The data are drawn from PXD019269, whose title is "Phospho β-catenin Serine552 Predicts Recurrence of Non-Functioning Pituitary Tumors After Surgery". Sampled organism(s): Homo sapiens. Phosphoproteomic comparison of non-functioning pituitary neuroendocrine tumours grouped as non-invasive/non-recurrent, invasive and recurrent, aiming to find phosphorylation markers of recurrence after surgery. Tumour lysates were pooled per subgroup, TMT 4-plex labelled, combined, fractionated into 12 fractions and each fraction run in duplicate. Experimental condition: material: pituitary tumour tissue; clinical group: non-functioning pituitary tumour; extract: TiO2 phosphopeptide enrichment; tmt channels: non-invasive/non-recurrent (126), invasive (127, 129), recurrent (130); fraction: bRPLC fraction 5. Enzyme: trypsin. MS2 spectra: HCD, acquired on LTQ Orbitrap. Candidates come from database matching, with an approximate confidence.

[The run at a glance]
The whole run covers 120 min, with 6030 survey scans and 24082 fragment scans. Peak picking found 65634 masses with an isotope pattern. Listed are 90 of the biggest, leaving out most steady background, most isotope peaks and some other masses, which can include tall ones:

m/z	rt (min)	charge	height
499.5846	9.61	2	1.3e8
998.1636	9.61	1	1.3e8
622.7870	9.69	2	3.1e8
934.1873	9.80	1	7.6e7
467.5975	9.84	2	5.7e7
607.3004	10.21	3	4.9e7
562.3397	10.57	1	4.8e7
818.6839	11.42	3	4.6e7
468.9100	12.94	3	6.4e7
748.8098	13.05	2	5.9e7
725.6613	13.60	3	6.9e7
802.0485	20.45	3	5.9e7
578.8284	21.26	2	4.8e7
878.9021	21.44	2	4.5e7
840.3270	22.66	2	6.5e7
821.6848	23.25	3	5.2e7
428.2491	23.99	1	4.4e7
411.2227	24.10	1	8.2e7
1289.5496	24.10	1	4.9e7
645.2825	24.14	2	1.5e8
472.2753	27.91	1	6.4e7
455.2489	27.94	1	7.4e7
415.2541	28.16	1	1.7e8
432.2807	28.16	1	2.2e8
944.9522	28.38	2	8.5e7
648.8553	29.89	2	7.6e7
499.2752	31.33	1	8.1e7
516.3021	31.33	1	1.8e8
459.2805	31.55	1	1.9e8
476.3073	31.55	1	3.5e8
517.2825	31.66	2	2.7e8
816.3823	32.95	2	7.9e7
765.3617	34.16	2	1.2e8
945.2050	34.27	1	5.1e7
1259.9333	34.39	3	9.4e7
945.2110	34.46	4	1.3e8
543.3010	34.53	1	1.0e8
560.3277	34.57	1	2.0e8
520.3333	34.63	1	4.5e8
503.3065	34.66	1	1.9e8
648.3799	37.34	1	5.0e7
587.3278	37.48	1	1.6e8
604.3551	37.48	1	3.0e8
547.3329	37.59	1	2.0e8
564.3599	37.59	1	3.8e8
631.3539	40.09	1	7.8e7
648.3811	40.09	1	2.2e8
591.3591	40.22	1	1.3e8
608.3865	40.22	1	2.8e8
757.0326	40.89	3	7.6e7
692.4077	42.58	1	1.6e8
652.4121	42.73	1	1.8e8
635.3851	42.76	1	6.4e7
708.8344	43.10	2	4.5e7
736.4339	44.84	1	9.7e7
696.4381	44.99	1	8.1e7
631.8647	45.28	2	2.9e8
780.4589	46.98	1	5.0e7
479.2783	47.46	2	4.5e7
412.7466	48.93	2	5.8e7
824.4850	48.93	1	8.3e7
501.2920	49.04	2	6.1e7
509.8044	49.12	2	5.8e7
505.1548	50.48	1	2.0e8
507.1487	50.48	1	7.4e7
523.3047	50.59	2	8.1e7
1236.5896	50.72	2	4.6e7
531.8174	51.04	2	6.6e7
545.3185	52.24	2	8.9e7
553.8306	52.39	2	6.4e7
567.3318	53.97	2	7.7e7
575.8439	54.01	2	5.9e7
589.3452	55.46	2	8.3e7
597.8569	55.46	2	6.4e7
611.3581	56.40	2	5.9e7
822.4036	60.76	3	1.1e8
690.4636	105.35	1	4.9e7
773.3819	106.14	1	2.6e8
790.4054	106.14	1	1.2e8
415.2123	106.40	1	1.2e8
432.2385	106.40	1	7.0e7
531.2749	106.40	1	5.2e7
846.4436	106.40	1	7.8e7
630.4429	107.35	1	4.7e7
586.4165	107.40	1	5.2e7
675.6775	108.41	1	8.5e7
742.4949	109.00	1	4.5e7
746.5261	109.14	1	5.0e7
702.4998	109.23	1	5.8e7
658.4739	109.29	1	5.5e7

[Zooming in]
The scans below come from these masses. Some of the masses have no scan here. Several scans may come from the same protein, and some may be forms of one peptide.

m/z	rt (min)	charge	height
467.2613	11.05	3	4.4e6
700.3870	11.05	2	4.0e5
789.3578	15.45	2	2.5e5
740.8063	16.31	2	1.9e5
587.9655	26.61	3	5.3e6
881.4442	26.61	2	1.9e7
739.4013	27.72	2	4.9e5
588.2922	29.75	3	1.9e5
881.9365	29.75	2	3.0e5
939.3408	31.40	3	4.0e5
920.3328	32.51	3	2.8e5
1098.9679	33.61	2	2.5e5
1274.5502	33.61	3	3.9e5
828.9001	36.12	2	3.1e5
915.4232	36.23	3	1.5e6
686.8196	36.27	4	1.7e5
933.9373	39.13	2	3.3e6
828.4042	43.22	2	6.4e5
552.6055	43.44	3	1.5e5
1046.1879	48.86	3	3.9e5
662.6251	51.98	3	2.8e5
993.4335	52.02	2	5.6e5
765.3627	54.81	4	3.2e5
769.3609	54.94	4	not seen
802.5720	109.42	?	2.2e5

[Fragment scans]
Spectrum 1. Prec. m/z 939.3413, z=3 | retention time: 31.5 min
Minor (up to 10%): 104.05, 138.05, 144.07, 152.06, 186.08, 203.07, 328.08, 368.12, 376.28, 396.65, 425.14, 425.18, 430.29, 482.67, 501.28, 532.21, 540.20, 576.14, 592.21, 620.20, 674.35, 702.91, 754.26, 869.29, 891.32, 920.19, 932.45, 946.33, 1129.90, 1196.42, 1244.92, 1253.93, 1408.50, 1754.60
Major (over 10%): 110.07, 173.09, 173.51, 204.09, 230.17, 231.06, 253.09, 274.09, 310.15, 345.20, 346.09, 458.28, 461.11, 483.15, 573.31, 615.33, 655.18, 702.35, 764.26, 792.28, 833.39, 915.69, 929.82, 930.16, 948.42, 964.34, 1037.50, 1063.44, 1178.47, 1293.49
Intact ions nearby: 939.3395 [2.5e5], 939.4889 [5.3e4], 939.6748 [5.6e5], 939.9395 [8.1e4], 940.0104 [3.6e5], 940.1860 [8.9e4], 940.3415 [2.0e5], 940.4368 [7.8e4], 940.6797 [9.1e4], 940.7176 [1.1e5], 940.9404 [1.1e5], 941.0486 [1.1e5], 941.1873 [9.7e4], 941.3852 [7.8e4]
Top candidate: (tmt)-DLDEMDDDDDDDDVGDHDDDHPG
Est. probability: 0.99
Protein: 116 kDa U5 small nuclear ribonucleoprotein component (EFTUD2, Q15029)
Annotated peaks: 173.09 = y2, 310.15 = y3, 425.18 = y4, 540.20 = y5, 396.65 = y7 2+, 964.34 = y9, 482.67 = y9 2+, 532.21 = y10 2+, 345.20 = b1, 458.28 = b2, 573.31 = b3, 702.35 = b4, 833.39 = b5, 948.42 = b6, 1063.44 = b7, 1178.47 = b8, 1293.49 = b9, 1196.42 = b19 2+, 1253.93 = b20 2+, 204.09 = y4-H2O 2+, 946.33 = y9-H2O, 1129.90 = b18-H2O 2+, 1244.92 = b20-H2O 2+, 430.29 = a2, 674.35 = a4, 1408.50 = prec 2+, 203.07 = DD-CO internal, 231.06 = DD internal, 253.09 = DH internal, 346.09 = DDD internal, 368.12 = DHD internal, 425.14 = GDHD internal, 461.11 = DDDD internal, 483.15 = DHDD internal, 104.05 = imm M, 110.07 = imm H, 230.17 = tag ion

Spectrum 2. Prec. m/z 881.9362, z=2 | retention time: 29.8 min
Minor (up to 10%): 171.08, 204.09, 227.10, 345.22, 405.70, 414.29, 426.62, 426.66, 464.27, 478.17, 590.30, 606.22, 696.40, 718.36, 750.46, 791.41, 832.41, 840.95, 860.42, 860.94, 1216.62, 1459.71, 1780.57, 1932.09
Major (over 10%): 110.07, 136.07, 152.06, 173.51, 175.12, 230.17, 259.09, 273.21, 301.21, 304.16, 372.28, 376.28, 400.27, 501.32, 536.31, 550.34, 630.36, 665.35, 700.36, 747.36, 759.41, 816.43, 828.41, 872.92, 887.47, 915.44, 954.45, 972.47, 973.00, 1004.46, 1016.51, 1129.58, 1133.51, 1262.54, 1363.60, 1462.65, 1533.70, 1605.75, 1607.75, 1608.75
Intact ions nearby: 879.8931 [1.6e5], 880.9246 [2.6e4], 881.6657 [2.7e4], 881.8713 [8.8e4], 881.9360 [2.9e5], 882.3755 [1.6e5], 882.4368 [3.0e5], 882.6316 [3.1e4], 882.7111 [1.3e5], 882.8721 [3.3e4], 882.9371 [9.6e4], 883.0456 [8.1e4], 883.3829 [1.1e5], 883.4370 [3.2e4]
Top candidate: (tmt)-AVTEQ(deam)GAELSNEER
Est. probability: 0.99
Protein: 14-3-3 protein theta (YWHAQ, P27348)
Annotated peaks: 175.12 = y1, 304.16 = y2, 747.36 = y6, 1004.46 = y9, 1133.51 = y10, 1262.54 = y11, 1363.60 = y12, 1462.65 = y13, 301.21 = b1, 400.27 = b2, 501.32 = b3, 630.36 = b4, 759.41 = b5, 816.43 = b6, 887.47 = b7, 1016.51 = b8, 1129.58 = b9, 1216.62 = b10, 1459.71 = b12, 273.21 = a1, 372.28 = a2, 872.92 = prec-H2O 2+, 259.09 = EQ(deam) internal, 230.17 = tag ion

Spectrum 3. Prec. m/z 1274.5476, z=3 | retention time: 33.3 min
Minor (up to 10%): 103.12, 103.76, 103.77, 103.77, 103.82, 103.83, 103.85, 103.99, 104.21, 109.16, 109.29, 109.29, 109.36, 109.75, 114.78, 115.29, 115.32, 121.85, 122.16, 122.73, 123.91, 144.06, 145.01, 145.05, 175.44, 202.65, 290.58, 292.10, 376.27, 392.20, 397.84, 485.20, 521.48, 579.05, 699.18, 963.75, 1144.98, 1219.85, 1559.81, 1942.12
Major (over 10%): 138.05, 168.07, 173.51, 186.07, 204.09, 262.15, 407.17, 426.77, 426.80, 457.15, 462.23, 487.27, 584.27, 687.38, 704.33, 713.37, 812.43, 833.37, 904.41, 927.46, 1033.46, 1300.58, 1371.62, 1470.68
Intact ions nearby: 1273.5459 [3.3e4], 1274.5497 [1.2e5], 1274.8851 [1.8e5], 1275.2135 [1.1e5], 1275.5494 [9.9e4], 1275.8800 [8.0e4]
Top candidate: (tmt)-QEPEVN(deam)GGSGDAVPSGNEVSENM(ox)EEEAENQAESR
Est. probability: 0.80
Other contenders: (tmt)-QEPEVN(deam)GGSGDAVP(ox)SGNEVSENMEEEAENQAESR (0.10)
Protein: Nuclear autoantigenic sperm protein (NASP, P49321)
Annotated peaks (first sequence): 262.15 = y2, 462.23 = y4, 704.33 = y6, 833.37 = y7, 904.41 = y8, 1033.46 = y9, 487.27 = b2, 713.37 = b4, 812.43 = b5, 927.46 = b6, 1300.58 = b11, 1371.62 = b12, 1470.68 = b13, 485.20 = PSGNE internal, 584.27 = PSGNEV internal

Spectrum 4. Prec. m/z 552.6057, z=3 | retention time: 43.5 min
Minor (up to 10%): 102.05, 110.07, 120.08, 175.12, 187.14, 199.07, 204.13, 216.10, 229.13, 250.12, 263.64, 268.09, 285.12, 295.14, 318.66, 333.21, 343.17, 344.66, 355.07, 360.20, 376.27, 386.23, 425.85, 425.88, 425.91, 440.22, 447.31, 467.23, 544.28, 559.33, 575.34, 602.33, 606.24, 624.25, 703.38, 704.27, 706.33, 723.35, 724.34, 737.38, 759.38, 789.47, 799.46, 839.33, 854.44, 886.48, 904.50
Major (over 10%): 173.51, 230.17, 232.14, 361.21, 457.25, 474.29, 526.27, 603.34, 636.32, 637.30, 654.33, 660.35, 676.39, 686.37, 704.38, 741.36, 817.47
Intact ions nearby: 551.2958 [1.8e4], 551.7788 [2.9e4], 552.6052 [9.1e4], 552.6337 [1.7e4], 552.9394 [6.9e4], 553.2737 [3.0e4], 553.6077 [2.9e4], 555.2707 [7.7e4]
Top candidate: (tmt)-MLETLSQS(ph)PQGR
Est. probability: 0.99
Protein: Poly(rC)-binding protein 1 (PCBP1, Q15365)
Annotated peaks: 175.12 = y1, 232.14 = y2, 360.20 = y3, 457.25 = y4, 229.13 = y4 2+, 624.25 = y5, 839.33 = y7, 361.21 = b1, 474.29 = b2, 603.34 = b3, 704.38 = b4, 817.47 = b5, 904.50 = b6, 343.17 = y3-NH3, 440.22 = y4-NH3, 526.27 = y5-H3PO4, 606.24 = y5-H2O, 263.64 = y5-H3PO4 2+, 654.33 = y6-H3PO4, 741.36 = y7-H3PO4, 854.44 = y8-H3PO4, 686.37 = b4-H2O, 799.46 = b5-H2O, 886.48 = b6-H2O, 333.21 = a1, 575.34 = a3, 676.39 = a4, 789.47 = a5, 216.10 = SQ internal, 102.05 = imm E, 230.17 = tag ion

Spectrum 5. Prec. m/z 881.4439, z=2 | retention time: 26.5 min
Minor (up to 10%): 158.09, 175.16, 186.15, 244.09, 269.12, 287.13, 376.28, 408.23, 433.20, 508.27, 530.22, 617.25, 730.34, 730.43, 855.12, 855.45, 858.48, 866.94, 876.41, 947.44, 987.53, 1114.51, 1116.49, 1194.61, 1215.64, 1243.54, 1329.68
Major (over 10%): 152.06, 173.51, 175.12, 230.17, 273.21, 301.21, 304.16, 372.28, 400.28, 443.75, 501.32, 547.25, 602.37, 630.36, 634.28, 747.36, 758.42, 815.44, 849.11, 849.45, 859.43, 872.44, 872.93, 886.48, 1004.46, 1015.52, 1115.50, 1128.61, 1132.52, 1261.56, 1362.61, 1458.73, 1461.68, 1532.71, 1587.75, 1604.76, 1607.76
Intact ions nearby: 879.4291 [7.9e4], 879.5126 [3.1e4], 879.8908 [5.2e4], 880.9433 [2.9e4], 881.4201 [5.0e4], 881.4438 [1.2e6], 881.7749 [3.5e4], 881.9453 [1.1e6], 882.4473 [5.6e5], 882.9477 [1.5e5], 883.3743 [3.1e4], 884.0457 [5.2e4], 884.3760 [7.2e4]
Relative to scan 2, the neutral mass is about 0.98 Da lighter. The peaks in common include that scan's b1, b2, b3, b4, y1, y2, y6 and y9. Shifted by that mass: scan 2's b5 to 758.42, b6 to 815.44, b7 to 886.48, b8 to 1015.52, b9 to 1128.61.
Top candidate: (tmt)-AVTEQGAELSNEER
Est. probability: 0.99
Protein: 14-3-3 protein theta (YWHAQ, P27348)
Annotated peaks: 175.12 = y1, 304.16 = y2, 433.20 = y3, 547.25 = y4, 634.28 = y5, 747.36 = y6, 876.41 = y7, 947.44 = y8, 1004.46 = y9, 1132.52 = y10, 1261.56 = y11, 1362.61 = y12, 1461.68 = y13, 301.21 = b1, 400.28 = b2, 501.32 = b3, 630.36 = b4, 758.42 = b5, 815.44 = b6, 886.48 = b7, 1015.52 = b8, 1128.61 = b9, 1215.64 = b10, 1329.68 = b11, 1458.73 = b12, 158.09 = y1-NH3, 287.13 = y2-NH3, 530.22 = y4-NH3, 617.25 = y5-NH3, 1114.51 = y10-H2O, 1115.50 = y10-NH3, 1243.54 = y11-H2O, 273.21 = a1, 372.28 = a2, 602.37 = a4, 730.43 = a5, 858.48 = a7, 987.53 = a8, 872.44 = prec-H2O 2+, 872.93 = prec-NH3 2+, 244.09 = NE internal, 230.17 = tag ion

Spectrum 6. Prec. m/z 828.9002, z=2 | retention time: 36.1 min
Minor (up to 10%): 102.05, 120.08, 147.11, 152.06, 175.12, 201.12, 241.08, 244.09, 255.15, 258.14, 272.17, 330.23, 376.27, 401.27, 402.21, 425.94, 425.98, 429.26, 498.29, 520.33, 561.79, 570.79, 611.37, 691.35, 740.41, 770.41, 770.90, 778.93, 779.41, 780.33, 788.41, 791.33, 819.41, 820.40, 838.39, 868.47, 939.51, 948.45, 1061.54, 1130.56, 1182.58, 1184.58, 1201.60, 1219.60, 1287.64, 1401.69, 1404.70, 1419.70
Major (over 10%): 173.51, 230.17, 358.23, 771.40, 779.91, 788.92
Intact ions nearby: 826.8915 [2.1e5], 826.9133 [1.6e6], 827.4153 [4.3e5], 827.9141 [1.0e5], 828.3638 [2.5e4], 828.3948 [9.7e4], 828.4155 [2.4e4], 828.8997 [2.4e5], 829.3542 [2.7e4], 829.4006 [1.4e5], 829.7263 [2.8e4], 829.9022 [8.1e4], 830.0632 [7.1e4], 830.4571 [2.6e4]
Top candidate: (tmt)-QAS(ph)LEQANSFPR
Est. probability: 0.99
Protein: Myc target protein 1 (MYCT1, Q8N699)
Annotated peaks: 175.12 = y1, 272.17 = y2, 691.35 = y6, 819.41 = y7, 948.45 = y8, 1061.54 = y9, 358.23 = b1, 429.26 = b2, 838.39 = b5, 255.15 = y2-NH3, 402.21 = y3-NH3, 1130.56 = y10-H3PO4, 1201.60 = y11-H3PO4, 498.29 = b3-H3PO4, 611.37 = b4-H3PO4, 740.41 = b5-H3PO4, 868.47 = b6-H3PO4, 939.51 = b7-H3PO4, 1287.64 = b10-H3PO4, 330.23 = a1, 401.27 = a2, 779.91 = prec-H3PO4 2+, 102.05 = imm E, 120.08 = imm F, 230.17 = tag ion

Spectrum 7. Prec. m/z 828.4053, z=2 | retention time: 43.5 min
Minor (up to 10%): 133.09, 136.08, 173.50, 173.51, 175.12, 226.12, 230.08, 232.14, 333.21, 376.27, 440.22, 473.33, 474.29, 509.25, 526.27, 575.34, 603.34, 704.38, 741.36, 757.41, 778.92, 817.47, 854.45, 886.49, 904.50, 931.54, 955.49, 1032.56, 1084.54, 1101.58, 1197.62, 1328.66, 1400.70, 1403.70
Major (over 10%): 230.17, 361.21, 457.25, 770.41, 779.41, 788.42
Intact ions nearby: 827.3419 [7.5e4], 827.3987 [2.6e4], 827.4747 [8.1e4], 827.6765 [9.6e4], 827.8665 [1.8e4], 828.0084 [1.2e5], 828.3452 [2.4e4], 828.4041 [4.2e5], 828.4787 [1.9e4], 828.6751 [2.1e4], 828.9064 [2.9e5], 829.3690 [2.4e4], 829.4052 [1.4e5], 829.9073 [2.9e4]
The same neutral mass as scan 4, at another charge and at about the same time. The peaks in common include that scan's b2, b3, b4, b5, b6, y1, y2 and y4.
Top candidate: (tmt)-MLETLSQS(ph)PQGR
Est. probability: 0.99
Protein: Poly(rC)-binding protein 1 (PCBP1, Q15365)
Annotated peaks: 175.12 = y1, 232.14 = y2, 457.25 = y4, 361.21 = b1, 474.29 = b2, 603.34 = b3, 704.38 = b4, 817.47 = b5, 904.50 = b6, 1032.56 = b7, 440.22 = y4-NH3, 526.27 = y5-H3PO4, 741.36 = y7-H3PO4, 854.45 = y8-H3PO4, 955.49 = y9-H3PO4, 1084.54 = y10-H3PO4, 1197.62 = y11-H3PO4, 886.49 = b6-H2O, 1101.58 = b8-H3PO4, 333.21 = a1, 575.34 = a3, 779.41 = prec-H3PO4 2+, 226.12 = PQ internal, 230.17 = tag ion

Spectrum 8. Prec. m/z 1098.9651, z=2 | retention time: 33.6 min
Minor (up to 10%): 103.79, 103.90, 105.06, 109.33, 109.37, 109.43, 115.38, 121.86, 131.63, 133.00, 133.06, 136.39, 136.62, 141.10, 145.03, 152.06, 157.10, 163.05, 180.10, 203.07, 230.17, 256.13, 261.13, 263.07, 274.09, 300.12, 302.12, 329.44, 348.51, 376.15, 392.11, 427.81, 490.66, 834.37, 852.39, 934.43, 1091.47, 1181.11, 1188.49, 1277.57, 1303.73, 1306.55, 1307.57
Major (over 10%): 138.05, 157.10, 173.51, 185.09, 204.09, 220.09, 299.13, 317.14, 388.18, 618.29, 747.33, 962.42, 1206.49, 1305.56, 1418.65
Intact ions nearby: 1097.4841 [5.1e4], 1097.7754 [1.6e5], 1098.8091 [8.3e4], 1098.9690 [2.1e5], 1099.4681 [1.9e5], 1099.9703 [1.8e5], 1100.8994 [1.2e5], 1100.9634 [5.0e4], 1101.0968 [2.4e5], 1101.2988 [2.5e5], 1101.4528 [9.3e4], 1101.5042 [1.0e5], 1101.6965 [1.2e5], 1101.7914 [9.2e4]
Top candidate: (tmt)-SGEDESQEDVLM(ox)DEAPSN
Est. probability: 0.99
Protein: E3 ubiquitin-protein ligase HUWE1 (HUWE1, Q7Z6Z7)
Annotated peaks: 133.06 = y1, 220.09 = y2, 317.14 = y3, 388.18 = y4, 618.29 = b4, 747.33 = b5, 834.37 = b6, 962.42 = b7, 1091.47 = b8, 1206.49 = b9, 1305.56 = b10, 1418.65 = b11, 203.07 = y2-NH3, 299.13 = y3-H2O, 300.12 = y3-NH3, 1188.49 = b9-H2O, 934.43 = a7, 1277.57 = a10, 157.10 = PS-CO internal, 185.09 = PS internal, 256.13 = APS internal, 261.13 = LM(ox) internal, 263.07 = M(ox)D internal, 376.15 = LM(ox)D internal, 392.11 = M(ox)DE internal, 230.17 = tag ion

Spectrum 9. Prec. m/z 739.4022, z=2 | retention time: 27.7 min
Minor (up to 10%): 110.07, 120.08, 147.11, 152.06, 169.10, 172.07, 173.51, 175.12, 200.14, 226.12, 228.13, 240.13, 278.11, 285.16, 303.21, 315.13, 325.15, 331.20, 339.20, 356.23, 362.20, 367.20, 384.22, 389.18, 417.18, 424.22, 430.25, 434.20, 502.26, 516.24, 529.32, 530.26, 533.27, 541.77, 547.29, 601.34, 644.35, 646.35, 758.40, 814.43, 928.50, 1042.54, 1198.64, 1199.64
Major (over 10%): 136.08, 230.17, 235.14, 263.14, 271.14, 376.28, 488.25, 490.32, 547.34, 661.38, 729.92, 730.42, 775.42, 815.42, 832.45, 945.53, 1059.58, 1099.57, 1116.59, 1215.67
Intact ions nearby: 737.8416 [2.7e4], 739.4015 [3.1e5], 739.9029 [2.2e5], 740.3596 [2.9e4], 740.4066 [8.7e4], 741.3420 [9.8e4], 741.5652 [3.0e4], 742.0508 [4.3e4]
Top candidate: VYVGNLGNNGNK(tmt)
Est. probability: 0.99
Protein: Serine/arginine-rich splicing factor 3 (SRSF3, P84103)
Annotated peaks: 376.28 = y1, 490.32 = y2, 547.34 = y3, 661.38 = y4, 775.42 = y5, 832.45 = y6, 945.53 = y7, 1059.58 = y8, 1116.59 = y9, 1215.67 = y10, 263.14 = b2, 362.20 = b3, 533.27 = b5, 646.35 = b6, 644.35 = y4-NH3, 758.40 = y5-NH3, 815.42 = y6-NH3, 928.50 = y7-NH3, 1042.54 = y8-NH3, 1099.57 = y9-NH3, 1198.64 = y10-NH3, 516.24 = b5-NH3, 235.14 = a2, 172.07 = GN internal, 200.14 = NL-CO internal, 228.13 = NL internal, 271.14 = VGN internal, 285.16 = GNL internal, 384.22 = VGNL internal, 434.20 = YVGN internal, 136.08 = imm Y, 230.17 = tag ion, 1199.64 = y10-NH3 iso1

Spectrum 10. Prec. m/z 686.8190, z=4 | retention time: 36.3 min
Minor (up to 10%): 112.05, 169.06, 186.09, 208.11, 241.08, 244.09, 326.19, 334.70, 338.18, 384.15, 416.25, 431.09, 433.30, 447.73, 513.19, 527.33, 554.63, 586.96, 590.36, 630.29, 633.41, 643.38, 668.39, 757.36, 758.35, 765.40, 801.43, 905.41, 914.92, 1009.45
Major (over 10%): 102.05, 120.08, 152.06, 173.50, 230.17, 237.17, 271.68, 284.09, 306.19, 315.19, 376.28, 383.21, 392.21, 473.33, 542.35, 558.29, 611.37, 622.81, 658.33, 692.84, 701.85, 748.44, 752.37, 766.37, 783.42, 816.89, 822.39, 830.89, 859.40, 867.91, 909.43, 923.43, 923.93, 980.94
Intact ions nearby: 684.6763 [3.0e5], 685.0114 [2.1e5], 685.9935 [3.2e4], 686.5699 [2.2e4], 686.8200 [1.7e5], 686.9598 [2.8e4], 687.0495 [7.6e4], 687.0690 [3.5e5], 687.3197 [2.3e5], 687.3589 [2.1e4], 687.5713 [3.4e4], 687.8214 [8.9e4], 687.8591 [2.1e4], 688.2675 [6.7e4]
Top candidate: (tmt)-WLNSGRGDEASEEGQN(deam)GSS(ph)PK(tmt)
Est. probability: 0.90
Protein: Alpha-adducin (ADD1, P35611)
Annotated peaks: 376.28 = y1, 473.33 = y2, 237.17 = y2 2+, 416.25 = b1, 643.38 = b3, 558.29 = b8 2+, 622.81 = b9 2+, 658.33 = b10 2+, 701.85 = b11 2+, 766.37 = b12 2+, 830.89 = b13 2+, 859.40 = b14 2+, 923.43 = b15 2+, 980.94 = b16 2+, 1009.45 = b17 2+, 542.35 = y3-H3PO4, 271.68 = y3-H3PO4 2+, 315.19 = y4-H3PO4 2+, 801.43 = y6-H3PO4, 692.84 = b11-H2O 2+, 757.36 = b12-H2O 2+, 914.92 = b15-NH3 2+, 186.09 = GQ internal, 244.09 = QN(deam) internal, 102.05 = imm E, 230.17 = tag ion, 923.93 = b15 2+ iso1

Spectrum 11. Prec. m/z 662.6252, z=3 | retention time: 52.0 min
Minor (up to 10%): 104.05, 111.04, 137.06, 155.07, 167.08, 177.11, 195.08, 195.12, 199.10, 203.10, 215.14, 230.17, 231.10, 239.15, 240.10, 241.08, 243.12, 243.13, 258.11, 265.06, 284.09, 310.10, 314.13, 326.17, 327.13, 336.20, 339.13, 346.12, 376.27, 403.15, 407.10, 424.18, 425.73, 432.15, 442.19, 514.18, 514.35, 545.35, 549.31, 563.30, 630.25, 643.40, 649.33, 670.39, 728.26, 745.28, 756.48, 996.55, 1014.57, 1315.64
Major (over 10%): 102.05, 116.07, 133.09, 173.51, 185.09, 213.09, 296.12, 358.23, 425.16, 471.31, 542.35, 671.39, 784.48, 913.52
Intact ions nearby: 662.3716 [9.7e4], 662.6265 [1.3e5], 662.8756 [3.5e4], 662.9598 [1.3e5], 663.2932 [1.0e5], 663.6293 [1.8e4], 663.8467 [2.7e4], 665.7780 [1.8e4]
Top candidate: (tmt)-QLAELETEDGMQES(ph)P
Est. probability: 0.85
Other contenders: (tmt)-QLAELET(ph)EDGMQESP (0.10)
Protein: Myotubularin-related protein 9 (MTMR9, Q96QG7)
Annotated peaks (first sequence): 116.07 = y1, 358.23 = b1, 471.31 = b2, 542.35 = b3, 671.39 = b4, 784.48 = b5, 913.52 = b6, 1014.57 = b7, 185.09 = y2-H3PO4, 265.06 = y2-H2O, 314.13 = y3-H3PO4, 442.19 = y4-H3PO4, 630.25 = y6-H3PO4, 745.28 = y7-H3PO4, 996.55 = b7-H2O, 514.35 = a3, 643.40 = a4, 756.48 = a5, 203.10 = ET-CO internal, 213.09 = ET-H2O internal, 215.14 = EL-CO internal, 231.10 = ET internal, 240.10 = QE-H2O internal, 243.13 = EL internal, 258.11 = QE internal, 346.12 = TED internal, 403.15 = TEDG internal, 102.05 = imm E, 104.05 = imm M, 230.17 = tag ion

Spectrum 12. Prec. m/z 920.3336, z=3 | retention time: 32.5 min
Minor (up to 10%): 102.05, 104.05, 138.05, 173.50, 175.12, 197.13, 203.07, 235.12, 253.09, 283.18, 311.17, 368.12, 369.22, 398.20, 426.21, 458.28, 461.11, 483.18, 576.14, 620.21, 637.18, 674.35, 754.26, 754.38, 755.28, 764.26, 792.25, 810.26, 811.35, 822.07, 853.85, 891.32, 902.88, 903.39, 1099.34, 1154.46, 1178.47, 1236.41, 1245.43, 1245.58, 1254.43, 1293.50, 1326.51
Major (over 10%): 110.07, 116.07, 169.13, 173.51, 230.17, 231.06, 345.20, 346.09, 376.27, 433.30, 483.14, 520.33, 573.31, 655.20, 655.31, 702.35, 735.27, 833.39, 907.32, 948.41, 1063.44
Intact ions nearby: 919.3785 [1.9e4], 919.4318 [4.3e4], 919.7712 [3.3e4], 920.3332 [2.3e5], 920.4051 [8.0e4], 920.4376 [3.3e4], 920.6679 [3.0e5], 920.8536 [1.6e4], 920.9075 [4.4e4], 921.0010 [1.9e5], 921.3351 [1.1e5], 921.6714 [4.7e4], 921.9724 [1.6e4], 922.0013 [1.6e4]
Compared with scan 1, this peptide measures about 57.02 Da lighter. Recurring here: scan 1's b2, b3, b4, b5, b6, b7, b8 and b9. Moved by the same mass: scan 1's y2 to 116.07 (y1 here), y5 to 483.18 (y4 here), y9 to 907.32 (y8 here).
Top candidate: (tmt)-DLDEMDDDDDDDDVGDHDDDHP
Est. probability: 0.99
Protein: 116 kDa U5 small nuclear ribonucleoprotein component (EFTUD2, Q15029)
Annotated peaks: 116.07 = y1, 483.18 = y4, 735.27 = y6, 907.32 = y8, 345.20 = b1, 458.28 = b2, 573.31 = b3, 702.35 = b4, 833.39 = b5, 948.41 = b6, 1063.44 = b7, 1178.47 = b8, 1293.50 = b9, 235.12 = y2-H2O, 674.35 = a4, 346.09 = DDD internal, 368.12 = DHD internal, 461.11 = DDDD internal, 483.14 = DHDD internal, 102.05 = imm E, 104.05 = imm M, 110.07 = imm H, 230.17 = tag ion

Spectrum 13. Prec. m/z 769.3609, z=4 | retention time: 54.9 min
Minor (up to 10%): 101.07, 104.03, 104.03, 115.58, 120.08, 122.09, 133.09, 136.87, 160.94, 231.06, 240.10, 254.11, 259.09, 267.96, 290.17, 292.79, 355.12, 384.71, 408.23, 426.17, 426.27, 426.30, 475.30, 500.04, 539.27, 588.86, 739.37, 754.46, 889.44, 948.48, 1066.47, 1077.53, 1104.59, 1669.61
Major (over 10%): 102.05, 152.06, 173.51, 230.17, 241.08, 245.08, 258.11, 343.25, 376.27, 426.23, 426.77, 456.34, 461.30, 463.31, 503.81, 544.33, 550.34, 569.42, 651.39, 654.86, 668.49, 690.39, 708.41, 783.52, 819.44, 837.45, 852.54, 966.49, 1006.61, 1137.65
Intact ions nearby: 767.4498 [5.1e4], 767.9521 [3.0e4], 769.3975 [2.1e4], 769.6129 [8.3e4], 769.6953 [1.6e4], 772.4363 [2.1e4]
Top candidate: (tmt)-ILLVDS(ph)PGM(ox)GNADDEQQEEGTSSK(tmt)
Est. probability: 0.99
Protein: General transcription factor 3C polypeptide 4 (GTF3C4, Q9UKN8)
Annotated peaks: 376.27 = y1, 463.31 = y2, 550.34 = y3, 651.39 = y4, 708.41 = y5, 837.45 = y6, 966.49 = y7, 343.25 = b1, 456.34 = b2, 569.42 = b3, 668.49 = b4, 783.52 = b5, 1104.59 = b8, 819.44 = y6-H2O, 948.48 = y7-H2O, 1077.53 = y8-NH3, 539.27 = y8-NH3 2+, 852.54 = b6-H3PO4, 1006.61 = b8-H3PO4, 231.06 = DD internal, 240.10 = EQ-H2O internal, 241.08 = EE-H2O internal, 245.08 = DE internal, 258.11 = EQ internal, 259.09 = EE internal, 101.07 = imm Q, 102.05 = imm E, 230.17 = tag ion

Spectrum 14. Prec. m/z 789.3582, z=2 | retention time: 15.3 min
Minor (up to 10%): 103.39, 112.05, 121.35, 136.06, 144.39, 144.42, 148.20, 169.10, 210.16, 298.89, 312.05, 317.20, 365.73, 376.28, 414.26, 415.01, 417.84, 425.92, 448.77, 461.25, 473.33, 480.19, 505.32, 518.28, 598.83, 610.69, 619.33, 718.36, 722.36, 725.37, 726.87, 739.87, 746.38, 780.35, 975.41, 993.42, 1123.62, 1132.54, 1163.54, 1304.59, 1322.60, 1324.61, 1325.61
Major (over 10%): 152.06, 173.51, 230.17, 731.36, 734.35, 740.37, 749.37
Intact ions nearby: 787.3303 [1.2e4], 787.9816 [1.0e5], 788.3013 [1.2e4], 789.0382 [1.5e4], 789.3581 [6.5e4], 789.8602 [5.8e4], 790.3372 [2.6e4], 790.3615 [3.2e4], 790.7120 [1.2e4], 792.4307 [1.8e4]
Top candidate: (tmt)-SGSGTDGS(ph)DEK(tmt)
Est. probability: 0.99
Protein: YTH domain-containing protein 1 (YTHDC1, Q96MU7)
Annotated peaks: 376.28 = y1, 505.32 = y2, 480.19 = y6 2+, 317.20 = b1, 461.25 = b3, 518.28 = b4, 619.33 = b5, 734.35 = b6, 746.38 = y5-H3PO4, 1163.54 = y10-H3PO4, 975.41 = b9-H3PO4, 740.37 = prec-H3PO4 2+, 780.35 = prec-H2O 2+, 230.17 = tag ion

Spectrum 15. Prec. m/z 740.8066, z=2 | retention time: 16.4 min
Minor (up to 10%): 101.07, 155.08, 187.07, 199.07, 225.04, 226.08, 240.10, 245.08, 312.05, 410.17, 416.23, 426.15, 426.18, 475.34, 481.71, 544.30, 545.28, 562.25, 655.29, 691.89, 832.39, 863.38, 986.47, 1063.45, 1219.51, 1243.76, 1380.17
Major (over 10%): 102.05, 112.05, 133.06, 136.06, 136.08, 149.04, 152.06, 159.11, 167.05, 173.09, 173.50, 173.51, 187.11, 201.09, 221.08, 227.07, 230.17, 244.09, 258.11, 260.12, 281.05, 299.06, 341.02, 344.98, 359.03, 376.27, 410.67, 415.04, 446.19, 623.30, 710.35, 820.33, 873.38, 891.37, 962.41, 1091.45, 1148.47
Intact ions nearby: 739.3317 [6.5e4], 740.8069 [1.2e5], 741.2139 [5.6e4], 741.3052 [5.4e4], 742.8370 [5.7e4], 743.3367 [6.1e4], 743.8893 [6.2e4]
Top candidate: (tmt)-GEEC(cam)DAAEGAEN
Est. probability: 0.99
Protein: 14-3-3 protein theta (YWHAQ, P27348)
Annotated peaks: 133.06 = y1, 416.23 = b2, 545.28 = b3, 820.33 = b5, 891.37 = b6, 962.41 = b7, 1091.45 = b8, 1148.47 = b9, 1219.51 = b10, 244.09 = y2-H2O, 245.08 = y2-NH3, 863.38 = a6, 1063.45 = a8, 258.11 = DAA internal, 102.05 = imm E, 230.17 = tag ion

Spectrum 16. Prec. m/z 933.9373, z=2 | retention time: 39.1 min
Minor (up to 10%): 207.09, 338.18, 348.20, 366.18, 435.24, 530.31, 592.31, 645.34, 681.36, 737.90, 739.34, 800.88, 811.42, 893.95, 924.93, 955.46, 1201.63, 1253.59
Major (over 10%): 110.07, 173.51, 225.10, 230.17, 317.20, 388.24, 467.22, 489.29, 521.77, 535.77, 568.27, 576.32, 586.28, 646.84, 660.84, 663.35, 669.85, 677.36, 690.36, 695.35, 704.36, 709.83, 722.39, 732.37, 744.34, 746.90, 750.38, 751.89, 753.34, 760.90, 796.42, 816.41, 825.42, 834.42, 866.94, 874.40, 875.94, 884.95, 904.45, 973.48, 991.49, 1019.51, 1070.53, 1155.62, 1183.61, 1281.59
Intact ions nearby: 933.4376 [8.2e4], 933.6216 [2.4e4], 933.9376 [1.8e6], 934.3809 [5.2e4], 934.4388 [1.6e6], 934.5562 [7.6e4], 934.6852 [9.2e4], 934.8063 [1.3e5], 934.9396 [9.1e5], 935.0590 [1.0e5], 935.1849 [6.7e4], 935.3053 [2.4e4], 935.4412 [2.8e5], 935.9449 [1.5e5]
Top candidate: (tmt)-SATSSSPGS(ph)PLHSLET
Est. probability: 0.50
Other contenders: (tmt)-SATSSSPGS(ph)PIHSLET (0.50)
Protein: Plasma membrane calcium-transporting ATPase 1 (ATP2B1, P20020) (or a close relative)
Annotated peaks (first sequence): 586.28 = y5, 796.42 = y7, 317.20 = b1, 388.24 = b2, 489.29 = b3, 576.32 = b4, 663.35 = b5, 750.38 = b6, 904.45 = b8, 1281.59 = b11, 709.83 = b12 2+, 753.34 = b13 2+, 874.40 = b15 2+, 568.27 = y5-H2O, 681.36 = y6-H2O, 1019.51 = y10-H3PO4, 645.34 = b5-H2O, 732.37 = b6-H2O, 973.48 = b9-H3PO4, 1070.53 = b10-H3PO4, 1183.61 = b11-H3PO4, 660.84 = b12-H3PO4 2+, 704.36 = b13-H3PO4 2+, 744.34 = b13-H2O 2+, 760.90 = b14-H3PO4 2+, 800.88 = b14-H2O 2+, 825.42 = b15-H3PO4 2+, 722.39 = a6, 1253.59 = a11, 884.95 = prec-H3PO4 2+, 924.93 = prec-H2O 2+, 207.09 = HS-H2O internal, 225.10 = HS internal, 338.18 = LHS internal, 348.20 = PLH internal, 435.24 = PLHS internal, 467.22 = HSLE internal, 677.36 = PLHSLE internal, 110.07 = imm H, 230.17 = tag ion

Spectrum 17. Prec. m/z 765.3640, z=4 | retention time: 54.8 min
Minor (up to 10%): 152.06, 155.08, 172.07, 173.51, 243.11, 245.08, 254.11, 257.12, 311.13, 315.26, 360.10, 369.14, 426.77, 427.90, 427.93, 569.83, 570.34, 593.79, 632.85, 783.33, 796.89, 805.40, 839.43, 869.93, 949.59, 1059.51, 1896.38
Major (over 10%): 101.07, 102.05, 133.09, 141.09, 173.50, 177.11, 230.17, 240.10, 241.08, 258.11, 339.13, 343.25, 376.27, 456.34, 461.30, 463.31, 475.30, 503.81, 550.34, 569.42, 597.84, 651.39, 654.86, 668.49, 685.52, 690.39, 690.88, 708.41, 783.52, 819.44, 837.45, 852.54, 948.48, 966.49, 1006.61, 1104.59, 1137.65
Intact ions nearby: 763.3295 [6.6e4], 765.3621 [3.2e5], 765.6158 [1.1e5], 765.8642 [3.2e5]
Relative to scan 13, this peptide measures about 15.99 Da lighter. The peaks in common include scan 13's b8, y1, y2, y3, y4, y5, y6 and y7.
Top candidate: (tmt)-ILLVDS(ph)PGMGNADDEQQEEGTSSK(tmt)
Est. probability: 0.99
Protein: General transcription factor 3C polypeptide 4 (GTF3C4, Q9UKN8)
Annotated peaks: 376.27 = y1, 463.31 = y2, 550.34 = y3, 651.39 = y4, 708.41 = y5, 837.45 = y6, 966.49 = y7, 343.25 = b1, 456.34 = b2, 569.42 = b3, 668.49 = b4, 783.52 = b5, 1104.59 = b8, 819.44 = y6-H2O, 948.48 = y7-H2O, 852.54 = b6-H3PO4, 949.59 = b7-H3PO4, 1006.61 = b8-H3PO4, 1137.65 = b9-H3PO4, 315.26 = a1, 155.08 = PG internal, 172.07 = GN internal, 240.10 = EQ-H2O internal, 243.11 = GNA internal, 245.08 = DE internal, 257.12 = QQ internal, 258.11 = EQ internal, 360.10 = DDE internal, 101.07 = imm Q, 102.05 = imm E, 230.17 = tag ion

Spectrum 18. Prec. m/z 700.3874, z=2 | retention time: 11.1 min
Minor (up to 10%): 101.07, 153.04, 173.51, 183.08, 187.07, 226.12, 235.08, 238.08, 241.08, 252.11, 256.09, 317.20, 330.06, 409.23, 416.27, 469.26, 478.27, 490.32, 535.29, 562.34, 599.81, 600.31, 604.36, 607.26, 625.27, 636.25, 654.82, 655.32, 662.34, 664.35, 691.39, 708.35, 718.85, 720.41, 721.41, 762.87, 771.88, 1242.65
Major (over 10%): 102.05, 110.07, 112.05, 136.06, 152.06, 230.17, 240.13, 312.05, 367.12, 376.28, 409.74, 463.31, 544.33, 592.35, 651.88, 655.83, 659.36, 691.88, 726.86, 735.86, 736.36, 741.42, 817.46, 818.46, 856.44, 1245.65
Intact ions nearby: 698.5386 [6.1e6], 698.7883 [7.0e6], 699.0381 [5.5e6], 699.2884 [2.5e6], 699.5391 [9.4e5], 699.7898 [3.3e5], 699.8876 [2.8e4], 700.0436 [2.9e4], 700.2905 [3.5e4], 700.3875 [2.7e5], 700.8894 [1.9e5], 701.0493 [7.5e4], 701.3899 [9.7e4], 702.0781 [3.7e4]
Top candidate: (tmt)-SVQN(deam)HNNK(tmt)
Est. probability: 0.99
Protein: Clathrin heavy chain 1 (CLTC, Q00610)
Annotated peaks: 376.28 = y1, 490.32 = y2, 604.36 = y3, 741.42 = y4, 856.44 = y5, 317.20 = b1, 416.27 = b2, 544.33 = b3, 659.36 = b4, 691.39 = prec-H2O 2+, 691.88 = prec-NH3 2+, 101.07 = imm Q, 110.07 = imm H, 230.17 = tag ion

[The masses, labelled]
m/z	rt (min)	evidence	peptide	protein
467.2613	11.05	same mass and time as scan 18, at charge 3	(tmt)-SVQN(deam)HNNK(tmt)	CLTC
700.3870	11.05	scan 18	(tmt)-SVQN(deam)HNNK(tmt)	CLTC
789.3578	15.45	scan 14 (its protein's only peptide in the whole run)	(tmt)-SGSGTDGS(ph)DEK(tmt)	YTHDC1 (rests on one peptide)
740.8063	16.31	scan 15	(tmt)-GEEC(cam)DAAEGAEN	YWHAQ
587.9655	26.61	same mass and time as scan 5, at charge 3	(tmt)-AVTEQGAELSNEER	YWHAQ
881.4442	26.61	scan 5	(tmt)-AVTEQGAELSNEER	YWHAQ
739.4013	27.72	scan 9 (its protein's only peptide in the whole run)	VYVGNLGNNGNK(tmt)	SRSF3 (rests on one peptide)
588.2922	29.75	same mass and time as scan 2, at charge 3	(tmt)-AVTEQ(deam)GAELSNEER	YWHAQ
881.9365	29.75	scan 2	(tmt)-AVTEQ(deam)GAELSNEER	YWHAQ
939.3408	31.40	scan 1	(tmt)-DLDEMDDDDDDDDVGDHDDDHPG	EFTUD2
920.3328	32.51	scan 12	(tmt)-DLDEMDDDDDDDDVGDHDDDHP	EFTUD2
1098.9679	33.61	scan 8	(tmt)-SGEDESQEDVLM(ox)DEAPSN	HUWE1
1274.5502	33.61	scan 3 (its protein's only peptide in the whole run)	(tmt)-QEPEVN(deam)GGSGDAVPSGNEVSENM(ox)EEEAENQAESR (site uncertain)	NASP (rests on one peptide)
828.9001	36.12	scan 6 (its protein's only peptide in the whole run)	(tmt)-QAS(ph)LEQANSFPR	MYCT1 (rests on one peptide)
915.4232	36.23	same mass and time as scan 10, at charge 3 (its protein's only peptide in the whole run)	(tmt)-WLNSGRGDEASEEGQN(deam)GSS(ph)PK(tmt)	ADD1 (rests on one peptide)
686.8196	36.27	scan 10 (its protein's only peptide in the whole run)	(tmt)-WLNSGRGDEASEEGQN(deam)GSS(ph)PK(tmt)	ADD1 (rests on one peptide)
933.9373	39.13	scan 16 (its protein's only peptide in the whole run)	(tmt)-SATSSSPGS(ph)PLHSLET (I or L uncertain)	ATP2B1 (or a close relative) (rests on one peptide)
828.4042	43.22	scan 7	(tmt)-MLETLSQS(ph)PQGR	PCBP1
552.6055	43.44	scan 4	(tmt)-MLETLSQS(ph)PQGR	PCBP1
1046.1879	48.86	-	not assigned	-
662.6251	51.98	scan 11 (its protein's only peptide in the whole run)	(tmt)-QLAELETEDGMQES(ph)P (site uncertain)	MTMR9 (rests on one peptide)
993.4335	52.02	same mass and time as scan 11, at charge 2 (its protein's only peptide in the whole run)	(tmt)-QLAELETEDGMQES(ph)P (site uncertain)	MTMR9 (rests on one peptide)
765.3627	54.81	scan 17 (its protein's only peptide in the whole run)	(tmt)-ILLVDS(ph)PGMGNADDEQQEEGTSSK(tmt)	GTF3C4 (rests on one peptide)
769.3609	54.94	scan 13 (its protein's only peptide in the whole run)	(tmt)-ILLVDS(ph)PGM(ox)GNADDEQQEEGTSSK(tmt)	GTF3C4 (rests on one peptide)
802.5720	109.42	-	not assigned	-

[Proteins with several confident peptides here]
- Scans 1 and 12: 2 peptides of 116 kDa U5 small nuclear ribonucleoprotein component (EFTUD2, Q15029). These scans cover residues 32-54 of its 972 residues.
- Scans 2, 5 and 15: 2 peptides of 14-3-3 protein theta (YWHAQ, P27348). These scans cover residues 28-41 and 234-245 of its 245 residues.